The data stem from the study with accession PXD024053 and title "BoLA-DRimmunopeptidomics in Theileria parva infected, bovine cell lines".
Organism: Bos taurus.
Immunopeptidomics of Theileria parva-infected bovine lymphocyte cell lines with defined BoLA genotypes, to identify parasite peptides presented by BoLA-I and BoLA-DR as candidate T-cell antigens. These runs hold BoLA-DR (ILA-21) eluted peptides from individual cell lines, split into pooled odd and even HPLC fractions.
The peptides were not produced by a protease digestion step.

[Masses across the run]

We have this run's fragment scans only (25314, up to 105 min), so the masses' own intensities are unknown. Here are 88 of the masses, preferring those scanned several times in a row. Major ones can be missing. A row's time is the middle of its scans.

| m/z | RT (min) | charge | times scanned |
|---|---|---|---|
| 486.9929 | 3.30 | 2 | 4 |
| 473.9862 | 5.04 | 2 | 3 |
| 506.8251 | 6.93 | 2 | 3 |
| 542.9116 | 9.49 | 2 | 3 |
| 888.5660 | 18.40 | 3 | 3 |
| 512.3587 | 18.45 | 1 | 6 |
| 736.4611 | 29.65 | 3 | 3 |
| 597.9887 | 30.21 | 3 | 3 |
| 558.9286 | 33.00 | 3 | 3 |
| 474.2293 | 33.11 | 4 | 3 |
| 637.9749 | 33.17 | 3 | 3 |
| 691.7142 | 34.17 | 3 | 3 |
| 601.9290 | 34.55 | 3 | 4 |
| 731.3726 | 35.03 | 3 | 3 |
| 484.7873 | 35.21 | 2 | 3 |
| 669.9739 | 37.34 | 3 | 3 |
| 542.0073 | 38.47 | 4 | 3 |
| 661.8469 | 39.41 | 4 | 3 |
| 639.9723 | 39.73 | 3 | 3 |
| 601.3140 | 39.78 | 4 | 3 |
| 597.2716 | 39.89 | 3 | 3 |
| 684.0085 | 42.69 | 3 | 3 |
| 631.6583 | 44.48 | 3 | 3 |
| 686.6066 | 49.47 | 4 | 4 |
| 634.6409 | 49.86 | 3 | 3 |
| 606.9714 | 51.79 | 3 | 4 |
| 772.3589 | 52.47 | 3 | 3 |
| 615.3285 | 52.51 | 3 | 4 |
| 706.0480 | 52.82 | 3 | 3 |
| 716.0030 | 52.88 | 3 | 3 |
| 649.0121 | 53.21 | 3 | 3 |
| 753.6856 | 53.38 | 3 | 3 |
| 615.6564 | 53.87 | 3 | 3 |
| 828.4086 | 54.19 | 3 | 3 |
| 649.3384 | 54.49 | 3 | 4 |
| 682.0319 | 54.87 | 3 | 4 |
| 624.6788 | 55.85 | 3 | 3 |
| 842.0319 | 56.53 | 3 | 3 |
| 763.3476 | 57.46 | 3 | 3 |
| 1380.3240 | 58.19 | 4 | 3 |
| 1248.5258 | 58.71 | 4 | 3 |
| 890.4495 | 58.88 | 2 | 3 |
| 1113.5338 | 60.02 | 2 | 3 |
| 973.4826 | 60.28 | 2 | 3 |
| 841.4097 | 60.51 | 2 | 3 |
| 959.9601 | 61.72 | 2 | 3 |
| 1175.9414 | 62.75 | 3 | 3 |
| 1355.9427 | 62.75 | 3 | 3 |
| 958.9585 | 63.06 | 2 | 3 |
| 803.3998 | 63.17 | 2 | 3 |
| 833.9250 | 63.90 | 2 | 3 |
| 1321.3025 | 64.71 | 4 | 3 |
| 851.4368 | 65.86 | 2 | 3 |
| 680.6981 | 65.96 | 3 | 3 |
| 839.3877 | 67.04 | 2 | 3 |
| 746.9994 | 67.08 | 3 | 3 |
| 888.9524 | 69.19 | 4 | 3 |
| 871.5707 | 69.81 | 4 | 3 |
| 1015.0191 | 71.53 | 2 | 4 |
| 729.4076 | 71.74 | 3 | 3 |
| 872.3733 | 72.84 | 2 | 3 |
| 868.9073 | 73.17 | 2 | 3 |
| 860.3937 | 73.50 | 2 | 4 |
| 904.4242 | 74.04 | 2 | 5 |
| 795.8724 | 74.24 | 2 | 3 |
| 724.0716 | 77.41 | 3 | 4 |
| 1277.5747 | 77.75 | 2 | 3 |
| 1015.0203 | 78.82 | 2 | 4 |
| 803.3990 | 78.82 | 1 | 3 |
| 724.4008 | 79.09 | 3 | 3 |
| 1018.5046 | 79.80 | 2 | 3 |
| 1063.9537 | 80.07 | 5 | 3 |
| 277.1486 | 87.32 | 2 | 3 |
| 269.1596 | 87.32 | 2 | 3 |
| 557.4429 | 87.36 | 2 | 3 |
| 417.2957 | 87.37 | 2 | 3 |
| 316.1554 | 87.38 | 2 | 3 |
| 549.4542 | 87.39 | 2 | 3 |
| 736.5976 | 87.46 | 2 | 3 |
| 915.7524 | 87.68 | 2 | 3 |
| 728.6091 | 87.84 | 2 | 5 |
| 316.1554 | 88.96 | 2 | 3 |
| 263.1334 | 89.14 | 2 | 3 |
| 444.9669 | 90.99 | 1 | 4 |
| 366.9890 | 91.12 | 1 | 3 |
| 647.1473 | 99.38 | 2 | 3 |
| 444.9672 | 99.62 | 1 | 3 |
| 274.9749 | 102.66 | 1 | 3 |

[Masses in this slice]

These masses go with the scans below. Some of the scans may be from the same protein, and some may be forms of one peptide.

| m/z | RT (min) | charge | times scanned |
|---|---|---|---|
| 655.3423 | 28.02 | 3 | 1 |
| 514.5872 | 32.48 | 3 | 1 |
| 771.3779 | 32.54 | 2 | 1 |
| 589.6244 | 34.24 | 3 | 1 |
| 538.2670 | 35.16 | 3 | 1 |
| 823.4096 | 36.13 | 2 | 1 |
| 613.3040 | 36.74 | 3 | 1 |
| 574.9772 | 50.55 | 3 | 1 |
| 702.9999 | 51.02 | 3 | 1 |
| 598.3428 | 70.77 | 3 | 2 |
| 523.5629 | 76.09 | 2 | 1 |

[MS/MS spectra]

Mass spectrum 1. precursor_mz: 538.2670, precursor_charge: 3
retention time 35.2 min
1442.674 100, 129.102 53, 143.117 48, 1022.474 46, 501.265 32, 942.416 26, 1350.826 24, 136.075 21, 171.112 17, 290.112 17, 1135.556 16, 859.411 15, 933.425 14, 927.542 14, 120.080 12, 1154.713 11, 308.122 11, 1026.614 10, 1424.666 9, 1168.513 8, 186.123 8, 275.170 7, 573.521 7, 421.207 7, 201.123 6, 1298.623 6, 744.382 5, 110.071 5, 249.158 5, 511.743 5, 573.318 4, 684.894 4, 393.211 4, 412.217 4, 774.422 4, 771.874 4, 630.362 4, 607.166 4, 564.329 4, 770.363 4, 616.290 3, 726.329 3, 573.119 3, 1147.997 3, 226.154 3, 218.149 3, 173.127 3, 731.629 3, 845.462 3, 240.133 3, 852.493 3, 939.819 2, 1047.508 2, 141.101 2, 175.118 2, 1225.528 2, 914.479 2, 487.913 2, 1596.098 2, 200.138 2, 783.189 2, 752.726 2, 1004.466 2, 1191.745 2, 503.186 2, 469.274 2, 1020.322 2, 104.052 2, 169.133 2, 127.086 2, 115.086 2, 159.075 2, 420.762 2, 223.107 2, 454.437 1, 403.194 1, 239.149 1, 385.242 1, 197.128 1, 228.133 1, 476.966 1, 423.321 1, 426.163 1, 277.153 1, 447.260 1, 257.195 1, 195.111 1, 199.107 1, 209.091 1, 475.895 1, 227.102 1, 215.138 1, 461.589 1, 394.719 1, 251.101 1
Candidate peptides: {"AVGSYIYDKDPEGKA": "99%"}
From: Cysteine-rich protein 2 (CRIP2, Q0VFX8)
Matched peaks:
| m/z | ion |
|---|---|
| 136.075 | imm Y |
| 143.117 | a2 |
| 171.112 | b2 |
| 186.123 | GK internal |
| 199.107 | PE-CO internal |
| 200.138 | a3 |
| 201.123 | y2-NH3 |
| 209.091 | PE-H2O internal |
| 218.149 | y2 |
| 223.107 | SY-CO internal |
| 227.102 | PE internal |
| 228.133 | b3 |
| 249.158 | YI-CO internal |
| 251.101 | SY internal |
| 275.170 | y3 |
| 277.153 | YI internal |
| 290.112 | GSY-H2O internal |
| 308.122 | GSY internal |
| 412.217 | PEGK internal |
| 421.207 | y8-H2O 2+ |
| 501.265 | y5 |
| 511.743 | y9 2+ |
| 616.290 | y6 |
| 744.382 | y7 |
| 859.411 | y8 |
| 1004.466 | y9-H2O |
| 1022.474 | y9 |
| 1135.556 | y10 |
| 1298.623 | y11 |
| 1424.666 | y13-H2O |
| 1442.674 | y13 |

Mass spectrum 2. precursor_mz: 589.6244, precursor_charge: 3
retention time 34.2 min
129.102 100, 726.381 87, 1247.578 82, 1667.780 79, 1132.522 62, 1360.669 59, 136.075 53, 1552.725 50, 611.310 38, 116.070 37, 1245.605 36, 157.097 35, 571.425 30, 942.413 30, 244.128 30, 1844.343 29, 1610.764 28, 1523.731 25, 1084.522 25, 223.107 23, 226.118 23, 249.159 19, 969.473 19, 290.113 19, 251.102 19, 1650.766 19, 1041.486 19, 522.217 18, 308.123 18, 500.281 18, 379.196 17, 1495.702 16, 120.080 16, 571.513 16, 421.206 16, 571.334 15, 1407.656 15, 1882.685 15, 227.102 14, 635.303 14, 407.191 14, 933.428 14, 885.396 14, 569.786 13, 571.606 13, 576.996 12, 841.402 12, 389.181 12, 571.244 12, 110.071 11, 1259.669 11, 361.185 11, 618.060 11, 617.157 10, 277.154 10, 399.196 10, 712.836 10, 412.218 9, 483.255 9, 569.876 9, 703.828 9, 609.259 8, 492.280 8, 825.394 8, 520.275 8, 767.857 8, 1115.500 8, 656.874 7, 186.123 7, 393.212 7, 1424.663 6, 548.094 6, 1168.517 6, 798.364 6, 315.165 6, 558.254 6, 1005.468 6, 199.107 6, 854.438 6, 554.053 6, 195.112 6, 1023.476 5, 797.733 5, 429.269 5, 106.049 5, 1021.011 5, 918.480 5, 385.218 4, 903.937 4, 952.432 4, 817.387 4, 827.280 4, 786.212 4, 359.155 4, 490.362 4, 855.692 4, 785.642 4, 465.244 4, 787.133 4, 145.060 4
Candidate peptides: {"VGSYIYDKDPEGKAQP": "99%"}
From: Cysteine-rich protein 2 (CRIP2, Q0VFX8)
Matched peaks:
| m/z | ion |
|---|---|
| 116.070 | y1 |
| 129.102 | a2 |
| 136.075 | imm Y |
| 145.060 | GS internal |
| 157.097 | b2 |
| 186.123 | GK internal |
| 223.107 | SY-CO internal |
| 226.118 | b3-H2O |
| 227.102 | y2-NH3 |
| 244.128 | b3 |
| 249.159 | YI-CO internal |
| 251.102 | SY internal |
| 277.154 | YI internal |
| 290.113 | GSY-H2O internal |
| 308.123 | GSY internal |
| 315.165 | y3 |
| 359.155 | DKD internal |
| 379.196 | a4 |
| 385.218 | GKAQ internal |
| 389.181 | b4-H2O |
| 407.191 | b4 |
| 412.218 | PEGK internal |
| 421.206 | y8 2+ |
| 483.255 | y5-NH3 |
| 492.280 | a5 |
| 500.281 | y5 |
| 520.275 | b5 |
| 522.217 | YDKD internal |
| 611.310 | y6-H2O |
| 726.381 | y7 |
| 798.364 | b7 |
| 817.387 | b15-H2O 2+ |
| 825.394 | y15-H2O 2+ |
| 841.402 | y8 |
| 1023.476 | b9-H2O |
| 1041.486 | b9 |
| 1084.522 | y10 |
| 1247.578 | y11 |
| 1360.669 | y12 |
| 1523.731 | b14 |
| 1610.764 | y14 |
| 1650.766 | y15-NH3 |
| 1667.780 | y15 |

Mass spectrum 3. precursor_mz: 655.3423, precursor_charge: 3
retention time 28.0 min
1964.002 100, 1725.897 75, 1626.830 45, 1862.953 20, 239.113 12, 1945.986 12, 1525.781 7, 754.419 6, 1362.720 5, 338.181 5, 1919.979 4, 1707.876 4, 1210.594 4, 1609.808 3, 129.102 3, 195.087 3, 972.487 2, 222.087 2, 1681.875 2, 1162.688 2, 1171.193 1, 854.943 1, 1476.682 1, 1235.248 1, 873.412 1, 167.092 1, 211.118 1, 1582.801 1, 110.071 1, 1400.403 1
Candidate peptides: unassigned

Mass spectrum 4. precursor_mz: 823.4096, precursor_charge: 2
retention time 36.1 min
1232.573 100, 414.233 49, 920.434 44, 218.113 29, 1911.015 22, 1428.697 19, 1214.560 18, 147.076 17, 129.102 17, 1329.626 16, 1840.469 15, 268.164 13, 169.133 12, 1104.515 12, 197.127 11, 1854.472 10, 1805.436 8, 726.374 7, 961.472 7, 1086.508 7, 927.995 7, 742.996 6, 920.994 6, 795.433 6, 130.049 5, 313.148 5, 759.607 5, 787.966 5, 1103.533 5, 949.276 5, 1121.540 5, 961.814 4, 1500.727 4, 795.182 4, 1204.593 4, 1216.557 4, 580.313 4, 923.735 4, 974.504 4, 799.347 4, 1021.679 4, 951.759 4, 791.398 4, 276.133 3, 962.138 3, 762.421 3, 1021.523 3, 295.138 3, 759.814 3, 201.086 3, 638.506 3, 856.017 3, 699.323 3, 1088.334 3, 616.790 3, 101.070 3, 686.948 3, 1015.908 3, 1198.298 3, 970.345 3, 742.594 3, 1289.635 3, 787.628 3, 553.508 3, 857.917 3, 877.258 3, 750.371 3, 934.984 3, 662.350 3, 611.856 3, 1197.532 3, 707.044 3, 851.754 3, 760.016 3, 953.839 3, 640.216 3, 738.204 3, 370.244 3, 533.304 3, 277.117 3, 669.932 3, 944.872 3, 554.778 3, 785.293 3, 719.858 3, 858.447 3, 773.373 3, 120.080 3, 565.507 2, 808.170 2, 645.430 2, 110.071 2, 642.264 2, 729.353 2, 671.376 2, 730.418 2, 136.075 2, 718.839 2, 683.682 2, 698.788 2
Candidate peptides: {"KLQYEEEPSQPVAQ": "99%"}
From: Globoside alpha-1,3-N-acetylgalactosaminyltransferase 1 (GBGT1, A0AAA9SU88)
Matched peaks:
| m/z | ion |
|---|---|
| 101.070 | imm Q |
| 130.049 | y1-NH3 |
| 136.075 | imm Y |
| 147.076 | y1 |
| 169.133 | PV-CO internal |
| 197.127 | PV internal |
| 201.086 | y2-NH3 |
| 218.113 | y2 |
| 268.164 | PVA internal |
| 295.138 | PSQ-H2O internal |
| 313.148 | PSQ internal |
| 370.244 | b3 |
| 414.233 | y4 |
| 533.304 | b4 |
| 616.790 | b10 2+ |
| 662.350 | b5 |
| 726.374 | y7 |
| 750.371 | b13 2+ |
| 773.373 | b6-H2O |
| 920.434 | b7 |
| 1086.508 | b9-H2O |
| 1104.515 | b9 |
| 1214.560 | b10-H2O |
| 1232.573 | b10 |
| 1329.626 | b11 |
| 1428.697 | b12 |

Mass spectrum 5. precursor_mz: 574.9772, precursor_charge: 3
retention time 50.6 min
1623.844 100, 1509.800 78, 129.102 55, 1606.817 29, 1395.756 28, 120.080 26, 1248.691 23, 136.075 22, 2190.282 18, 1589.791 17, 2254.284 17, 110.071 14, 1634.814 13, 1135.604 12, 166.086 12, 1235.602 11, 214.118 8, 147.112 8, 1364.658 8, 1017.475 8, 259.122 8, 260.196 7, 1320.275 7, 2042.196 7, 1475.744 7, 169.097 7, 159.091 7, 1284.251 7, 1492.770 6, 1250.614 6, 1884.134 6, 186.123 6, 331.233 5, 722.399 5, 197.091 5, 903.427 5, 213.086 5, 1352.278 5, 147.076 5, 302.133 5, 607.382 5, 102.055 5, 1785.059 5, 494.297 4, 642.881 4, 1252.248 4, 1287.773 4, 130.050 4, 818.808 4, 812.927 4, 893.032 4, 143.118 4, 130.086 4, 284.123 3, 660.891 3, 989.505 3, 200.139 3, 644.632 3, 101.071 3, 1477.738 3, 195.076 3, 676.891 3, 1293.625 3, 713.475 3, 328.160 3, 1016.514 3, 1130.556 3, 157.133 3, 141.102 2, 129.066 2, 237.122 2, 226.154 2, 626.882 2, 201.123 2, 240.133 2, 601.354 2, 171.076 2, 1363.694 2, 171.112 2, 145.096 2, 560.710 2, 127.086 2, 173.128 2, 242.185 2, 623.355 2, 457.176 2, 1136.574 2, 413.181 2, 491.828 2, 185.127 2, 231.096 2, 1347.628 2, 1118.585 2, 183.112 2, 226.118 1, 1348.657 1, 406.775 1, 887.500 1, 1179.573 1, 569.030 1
Candidate peptides: {"VNNFIREQDLYALK": "99%"}
From: LysM and putative peptidoglycan-binding domain-containing protein 4 (LYSMD4, A2VDV4)
Matched peaks:
| m/z | ion |
|---|---|
| 101.071 | imm Q |
| 102.055 | imm E |
| 120.080 | imm F |
| 129.102 | y1-H2O |
| 130.086 | y1-NH3 |
| 136.075 | imm Y |
| 147.112 | y1 |
| 157.133 | AL-CO internal |
| 185.127 | AL internal |
| 186.123 | a2 |
| 197.091 | b2-NH3 |
| 214.118 | b2 |
| 242.185 | y2-H2O |
| 260.196 | y2 |
| 328.160 | b3 |
| 331.233 | y3 |
| 494.297 | y4 |
| 607.382 | y5 |
| 722.399 | y6 |
| 1118.585 | y9-NH3 |
| 1135.604 | y9 |
| 1248.691 | y10 |
| 1395.756 | y11 |
| 1492.770 | y12-NH3 |
| 1509.800 | y12 |
| 1606.817 | y13-NH3 |
| 1623.844 | y13 |

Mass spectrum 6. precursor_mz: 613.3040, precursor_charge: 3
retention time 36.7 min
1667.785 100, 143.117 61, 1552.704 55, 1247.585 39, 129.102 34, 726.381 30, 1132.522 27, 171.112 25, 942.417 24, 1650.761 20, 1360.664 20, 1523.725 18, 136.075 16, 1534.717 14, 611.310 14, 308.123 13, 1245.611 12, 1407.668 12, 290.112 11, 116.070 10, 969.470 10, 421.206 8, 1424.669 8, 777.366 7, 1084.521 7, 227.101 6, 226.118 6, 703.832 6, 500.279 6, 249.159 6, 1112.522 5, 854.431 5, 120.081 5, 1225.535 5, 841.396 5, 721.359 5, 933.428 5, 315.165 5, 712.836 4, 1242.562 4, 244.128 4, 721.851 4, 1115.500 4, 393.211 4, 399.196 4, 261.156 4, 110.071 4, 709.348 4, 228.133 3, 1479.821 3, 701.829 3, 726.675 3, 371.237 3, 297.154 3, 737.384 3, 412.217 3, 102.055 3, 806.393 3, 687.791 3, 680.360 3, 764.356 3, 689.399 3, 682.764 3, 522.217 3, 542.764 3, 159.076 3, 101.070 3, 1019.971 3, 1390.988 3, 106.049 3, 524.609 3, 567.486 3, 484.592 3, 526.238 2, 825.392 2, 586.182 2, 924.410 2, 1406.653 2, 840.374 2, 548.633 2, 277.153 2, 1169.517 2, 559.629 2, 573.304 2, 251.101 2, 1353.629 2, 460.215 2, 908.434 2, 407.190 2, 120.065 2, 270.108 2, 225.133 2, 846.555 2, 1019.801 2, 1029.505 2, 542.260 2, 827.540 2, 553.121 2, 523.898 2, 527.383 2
Relative to scan 2, the neutral mass is about 71.04 Da heavier. The peaks in common include that scan's y5, y7, y8, y8 2+, y10, y11, y12 and y15. Shifted by that mass: scan 2's b2 to 228.133 (b3 here), b3 to 315.165 (b4 here), b9 to 1112.522 (b10 here).
Candidate peptides: {"AVGSYIYDKDPEGKAQP": "99%"}
From: Cysteine-rich protein 2 (CRIP2, Q0VFX8)
Matched peaks:
| m/z | ion |
|---|---|
| 101.070 | imm Q |
| 102.055 | imm E |
| 116.070 | y1 |
| 136.075 | imm Y |
| 143.117 | a2 |
| 171.112 | b2 |
| 226.118 | y2-H2O |
| 227.101 | y2-NH3 |
| 228.133 | b3 |
| 244.128 | y2 |
| 249.159 | YI-CO internal |
| 251.101 | SY internal |
| 277.153 | YI internal |
| 290.112 | GSY-H2O internal |
| 297.154 | b4-H2O |
| 308.123 | GSY internal |
| 315.165 | b4 |
| 407.190 | YDK internal |
| 412.217 | PEGK internal |
| 421.206 | y8 2+ |
| 460.215 | b5-H2O |
| 500.279 | y5 |
| 522.217 | YDKD internal |
| 542.764 | y10 2+ |
| 573.304 | b6-H2O |
| 611.310 | y6-H2O |
| 709.348 | y7-NH3 |
| 726.381 | y7 |
| 825.392 | y15-H2O 2+ |
| 841.396 | y8 |
| 1084.521 | y10 |
| 1112.522 | b10 |
| 1247.585 | y11 |
| 1360.664 | y12 |
| 1523.725 | b14 |
| 1650.761 | y15-NH3 |
| 1667.785 | y15 |

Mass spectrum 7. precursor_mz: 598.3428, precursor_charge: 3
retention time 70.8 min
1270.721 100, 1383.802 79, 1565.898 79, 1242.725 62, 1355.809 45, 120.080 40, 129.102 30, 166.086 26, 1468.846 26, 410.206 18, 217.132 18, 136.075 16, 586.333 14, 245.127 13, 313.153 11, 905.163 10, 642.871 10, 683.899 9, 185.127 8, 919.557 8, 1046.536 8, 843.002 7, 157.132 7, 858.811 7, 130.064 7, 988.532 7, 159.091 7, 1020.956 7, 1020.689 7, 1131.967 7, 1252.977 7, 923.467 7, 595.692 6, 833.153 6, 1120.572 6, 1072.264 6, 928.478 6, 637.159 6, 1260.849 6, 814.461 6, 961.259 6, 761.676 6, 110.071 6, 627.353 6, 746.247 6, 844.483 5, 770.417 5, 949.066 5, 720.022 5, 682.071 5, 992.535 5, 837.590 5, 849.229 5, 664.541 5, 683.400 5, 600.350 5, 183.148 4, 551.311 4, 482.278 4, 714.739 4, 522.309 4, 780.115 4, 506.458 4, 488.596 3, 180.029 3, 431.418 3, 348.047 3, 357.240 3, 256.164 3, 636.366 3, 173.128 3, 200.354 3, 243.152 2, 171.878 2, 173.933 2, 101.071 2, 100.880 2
Candidate peptides: {"NLPIVAGWKKYPLFF": "25%", "another sequence or form": "75%"}
From: Solute carrier family 36 member 4 (SLC36A4, A0AAA9RXP9), if the peptide is right
Matched peaks:
| m/z | ion |
|---|---|
| 120.080 | imm F |
| 136.075 | imm Y |
| 159.091 | imm W |
| 166.086 | y1 |
| 313.153 | y2 |
| 627.353 | b11-NH3 2+ |
| 814.461 | y6 |
| 1270.721 | b11 |
| 1468.846 | y12 |
| 1565.898 | y13 |

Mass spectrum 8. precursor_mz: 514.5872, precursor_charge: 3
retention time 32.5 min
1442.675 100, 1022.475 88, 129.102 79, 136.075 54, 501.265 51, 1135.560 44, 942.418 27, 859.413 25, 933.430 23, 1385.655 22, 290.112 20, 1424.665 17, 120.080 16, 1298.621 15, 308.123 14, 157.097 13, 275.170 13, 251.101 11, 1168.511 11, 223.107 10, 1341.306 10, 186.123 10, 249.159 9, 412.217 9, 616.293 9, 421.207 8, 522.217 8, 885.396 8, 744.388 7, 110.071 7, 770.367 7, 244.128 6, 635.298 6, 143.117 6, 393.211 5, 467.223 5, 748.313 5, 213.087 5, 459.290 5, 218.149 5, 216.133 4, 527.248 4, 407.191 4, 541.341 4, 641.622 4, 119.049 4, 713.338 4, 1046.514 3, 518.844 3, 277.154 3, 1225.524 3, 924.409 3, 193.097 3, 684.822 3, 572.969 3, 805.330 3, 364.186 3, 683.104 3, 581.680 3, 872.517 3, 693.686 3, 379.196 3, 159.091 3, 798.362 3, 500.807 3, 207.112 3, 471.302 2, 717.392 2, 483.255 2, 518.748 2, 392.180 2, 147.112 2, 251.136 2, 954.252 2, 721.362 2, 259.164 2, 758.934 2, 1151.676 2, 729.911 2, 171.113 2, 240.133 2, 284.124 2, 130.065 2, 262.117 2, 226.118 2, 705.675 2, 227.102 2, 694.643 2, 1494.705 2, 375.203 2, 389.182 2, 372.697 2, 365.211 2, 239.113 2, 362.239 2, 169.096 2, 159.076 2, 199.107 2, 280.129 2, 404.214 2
Against scan 1, this peptide measures about 71.04 Da lighter. Recurring here: scan 1's y5, y6, y7, y8, y9, y10, y11 and y13. Shifted by that mass: that scan's b3 to 157.097 (b2 here).
Candidate peptides: {"VGSYIYDKDPEGKA": "99%"}
From: Cysteine-rich protein 2 (CRIP2, Q0VFX8)
Matched peaks:
| m/z | ion |
|---|---|
| 129.102 | a2 |
| 136.075 | imm Y |
| 157.097 | b2 |
| 186.123 | GK internal |
| 199.107 | PE-CO internal |
| 213.087 | DP internal |
| 216.133 | a3 |
| 218.149 | y2 |
| 223.107 | SY-CO internal |
| 226.118 | b3-H2O |
| 227.102 | PE internal |
| 244.128 | b3 |
| 249.159 | YI-CO internal |
| 251.101 | SY internal |
| 251.136 | y5 2+ |
| 275.170 | y3 |
| 277.154 | YI internal |
| 284.124 | PEG internal |
| 290.112 | GSY-H2O internal |
| 308.123 | GSY internal |
| 364.186 | y7-NH3 2+ |
| 372.697 | y7 2+ |
| 379.196 | a4 |
| 389.182 | b4-H2O |
| 392.180 | IYD internal |
| 404.214 | y4 |
| 407.191 | b4 |
| 412.217 | PEGK internal |
| 421.207 | y8-H2O 2+ |
| 483.255 | y5-H2O |
| 501.265 | y5 |
| 522.217 | YDKD internal |
| 527.248 | SYIY internal |
| 616.293 | y6 |
| 684.822 | y12-NH3 2+ |
| 744.388 | y7 |
| 770.367 | a7 |
| 798.362 | b7 |
| 859.413 | y8 |
| 1022.475 | y9 |
| 1135.560 | y10 |
| 1298.621 | y11 |
| 1385.655 | y12 |
| 1424.665 | y13-H2O |
| 1442.675 | y13 |

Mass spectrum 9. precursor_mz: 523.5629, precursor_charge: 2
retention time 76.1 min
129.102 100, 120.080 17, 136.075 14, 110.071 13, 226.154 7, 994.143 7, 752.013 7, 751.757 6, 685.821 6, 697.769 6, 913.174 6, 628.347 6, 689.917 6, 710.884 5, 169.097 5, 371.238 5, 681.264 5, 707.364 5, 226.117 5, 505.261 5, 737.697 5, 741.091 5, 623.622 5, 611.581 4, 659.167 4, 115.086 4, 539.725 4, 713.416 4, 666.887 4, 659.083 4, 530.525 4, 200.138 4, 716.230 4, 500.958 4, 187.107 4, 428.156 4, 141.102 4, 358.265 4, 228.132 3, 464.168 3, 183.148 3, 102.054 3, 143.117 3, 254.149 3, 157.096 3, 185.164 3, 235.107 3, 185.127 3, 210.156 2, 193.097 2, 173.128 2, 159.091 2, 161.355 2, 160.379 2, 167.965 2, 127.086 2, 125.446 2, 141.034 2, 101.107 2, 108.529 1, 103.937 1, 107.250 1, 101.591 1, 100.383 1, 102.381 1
Candidate peptides: none found

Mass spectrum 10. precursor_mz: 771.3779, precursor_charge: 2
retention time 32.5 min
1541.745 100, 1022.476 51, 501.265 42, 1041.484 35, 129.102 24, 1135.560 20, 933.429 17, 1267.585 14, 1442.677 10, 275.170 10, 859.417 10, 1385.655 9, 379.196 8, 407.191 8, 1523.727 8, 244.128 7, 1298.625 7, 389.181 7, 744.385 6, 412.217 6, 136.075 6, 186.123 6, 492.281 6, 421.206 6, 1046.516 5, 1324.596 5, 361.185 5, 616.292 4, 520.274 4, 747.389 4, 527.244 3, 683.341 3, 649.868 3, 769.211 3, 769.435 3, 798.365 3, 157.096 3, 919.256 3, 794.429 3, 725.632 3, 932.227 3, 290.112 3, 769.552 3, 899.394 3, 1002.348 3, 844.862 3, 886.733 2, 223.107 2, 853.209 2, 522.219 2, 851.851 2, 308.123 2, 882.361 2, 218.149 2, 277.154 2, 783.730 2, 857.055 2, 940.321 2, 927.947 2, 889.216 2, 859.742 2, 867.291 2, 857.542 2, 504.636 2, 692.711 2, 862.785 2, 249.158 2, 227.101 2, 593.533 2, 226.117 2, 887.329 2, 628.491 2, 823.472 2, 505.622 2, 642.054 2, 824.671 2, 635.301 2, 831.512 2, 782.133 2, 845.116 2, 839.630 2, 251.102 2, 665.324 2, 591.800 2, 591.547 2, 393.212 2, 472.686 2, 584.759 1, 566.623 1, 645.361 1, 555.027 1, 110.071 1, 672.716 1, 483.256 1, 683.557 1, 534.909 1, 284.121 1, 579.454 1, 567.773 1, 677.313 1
The same neutral mass as scan 8, in a different charge state and at about the same time. Shared peaks include that scan's y6, y7, y8, y9, y10, y11, y12 and y13.
Candidate peptides: {"VGSYIYDKDPEGKA": "99%"}
From: Cysteine-rich protein 2 (CRIP2, Q0VFX8)
Matched peaks:
| m/z | ion |
|---|---|
| 129.102 | a2 |
| 136.075 | imm Y |
| 157.096 | b2 |
| 186.123 | GK internal |
| 218.149 | y2 |
| 223.107 | SY-CO internal |
| 226.117 | b3-H2O |
| 227.101 | PE internal |
| 244.128 | b3 |
| 249.158 | YI-CO internal |
| 251.102 | SY internal |
| 275.170 | y3 |
| 277.154 | YI internal |
| 284.121 | PEG internal |
| 290.112 | GSY-H2O internal |
| 308.123 | GSY internal |
| 379.196 | a4 |
| 389.181 | b4-H2O |
| 407.191 | b4 |
| 412.217 | PEGK internal |
| 421.206 | y8-H2O 2+ |
| 483.256 | y5-H2O |
| 492.281 | a5 |
| 501.265 | y5 |
| 520.274 | b5 |
| 522.219 | YDKD internal |
| 616.292 | y6 |
| 665.324 | b6-H2O |
| 683.341 | b6 |
| 744.385 | y7 |
| 798.365 | b7 |
| 859.417 | y8 |
| 1022.476 | y9 |
| 1041.484 | b9 |
| 1135.560 | y10 |
| 1267.585 | b11 |
| 1298.625 | y11 |
| 1324.596 | b12 |
| 1385.655 | y12 |
| 1442.677 | y13 |
| 1541.745 | precursor |

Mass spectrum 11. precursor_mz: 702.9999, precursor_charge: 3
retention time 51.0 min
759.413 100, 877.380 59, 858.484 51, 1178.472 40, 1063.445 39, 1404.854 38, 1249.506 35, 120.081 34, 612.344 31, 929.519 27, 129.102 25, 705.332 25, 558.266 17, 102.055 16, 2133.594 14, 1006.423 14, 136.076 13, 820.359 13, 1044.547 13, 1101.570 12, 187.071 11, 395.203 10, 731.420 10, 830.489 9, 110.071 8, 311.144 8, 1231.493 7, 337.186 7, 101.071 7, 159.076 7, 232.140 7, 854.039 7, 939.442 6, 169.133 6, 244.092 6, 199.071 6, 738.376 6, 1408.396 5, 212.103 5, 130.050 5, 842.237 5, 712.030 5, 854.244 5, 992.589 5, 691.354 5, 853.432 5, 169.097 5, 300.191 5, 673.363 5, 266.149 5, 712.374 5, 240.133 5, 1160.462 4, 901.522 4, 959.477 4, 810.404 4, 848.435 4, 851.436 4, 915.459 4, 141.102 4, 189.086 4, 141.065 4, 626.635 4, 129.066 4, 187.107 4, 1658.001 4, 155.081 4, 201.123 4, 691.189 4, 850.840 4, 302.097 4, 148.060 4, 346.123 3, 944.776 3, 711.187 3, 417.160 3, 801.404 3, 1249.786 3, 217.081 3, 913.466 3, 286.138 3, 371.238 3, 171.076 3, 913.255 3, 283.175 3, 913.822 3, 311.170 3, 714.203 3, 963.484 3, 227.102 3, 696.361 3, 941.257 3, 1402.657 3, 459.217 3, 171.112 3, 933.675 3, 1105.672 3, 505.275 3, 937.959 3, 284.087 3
Candidate peptides: {"RPVSTAFVADGEGDFYYGR": "99%"}
From: Globoside alpha-1,3-N-acetylgalactosaminyltransferase 1 (GBGT1, A0AAA9SU88)
Matched peaks:
| m/z | ion |
|---|---|
| 102.055 | imm E |
| 120.081 | imm F |
| 136.076 | imm Y |
| 159.076 | AD-CO internal |
| 169.097 | VS-H2O internal |
| 171.076 | ST-H2O internal |
| 171.112 | VA internal |
| 187.071 | AD internal |
| 187.107 | VS internal |
| 189.086 | ST internal |
| 232.140 | y2 |
| 244.092 | ADG internal |
| 284.087 | DGE-H2O internal |
| 286.138 | VAD internal |
| 302.097 | DGE internal |
| 395.203 | y3 |
| 558.266 | y4 |
| 612.344 | b6 |
| 705.332 | y5 |
| 731.420 | a7 |
| 759.413 | b7 |
| 820.359 | y6 |
| 830.489 | a8 |
| 858.484 | b8 |
| 877.380 | y7 |
| 901.522 | a9 |
| 929.519 | b9 |
| 1006.423 | y8 |
| 1044.547 | b10 |
| 1063.445 | y9 |
| 1101.570 | b11 |
| 1160.462 | y10-H2O |
| 1178.472 | y10 |
| 1231.493 | y11-H2O |
| 1249.506 | y11 |
| 1402.657 | b14 |

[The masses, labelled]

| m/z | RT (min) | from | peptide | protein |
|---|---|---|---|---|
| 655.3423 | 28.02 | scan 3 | no label | - |
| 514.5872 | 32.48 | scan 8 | VGSYIYDKDPEGKA | CRIP2 |
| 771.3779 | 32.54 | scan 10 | VGSYIYDKDPEGKA | CRIP2 |
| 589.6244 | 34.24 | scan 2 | VGSYIYDKDPEGKAQP | CRIP2 |
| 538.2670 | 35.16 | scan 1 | AVGSYIYDKDPEGKA | CRIP2 |
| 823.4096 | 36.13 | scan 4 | KLQYEEEPSQPVAQ | GBGT1 |
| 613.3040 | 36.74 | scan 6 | AVGSYIYDKDPEGKAQP | CRIP2 |
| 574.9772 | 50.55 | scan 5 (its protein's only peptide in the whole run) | VNNFIREQDLYALK | LYSMD4 (rests on one peptide) |
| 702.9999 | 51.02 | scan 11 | RPVSTAFVADGEGDFYYGR | GBGT1 |
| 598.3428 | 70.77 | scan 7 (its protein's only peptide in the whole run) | NLPIVAGWKKYPLFF (only a guess) | SLC36A4, if the peptide is right (rests on one peptide) |
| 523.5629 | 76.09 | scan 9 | no label | - |

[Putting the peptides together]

- Scans 1, 2, 6, 8 and 10: 4 peptides of Cysteine-rich protein 2 (CRIP2, Q0VFX8). These scans cover residues 192-208 of its 208 residues.
- Scans 4 and 11: 2 peptides of Globoside alpha-1,3-N-acetylgalactosaminyltransferase 1 (GBGT1, A0AAA9SU88). These scans cover residues 81-94 and 276-294 of its 379 residues.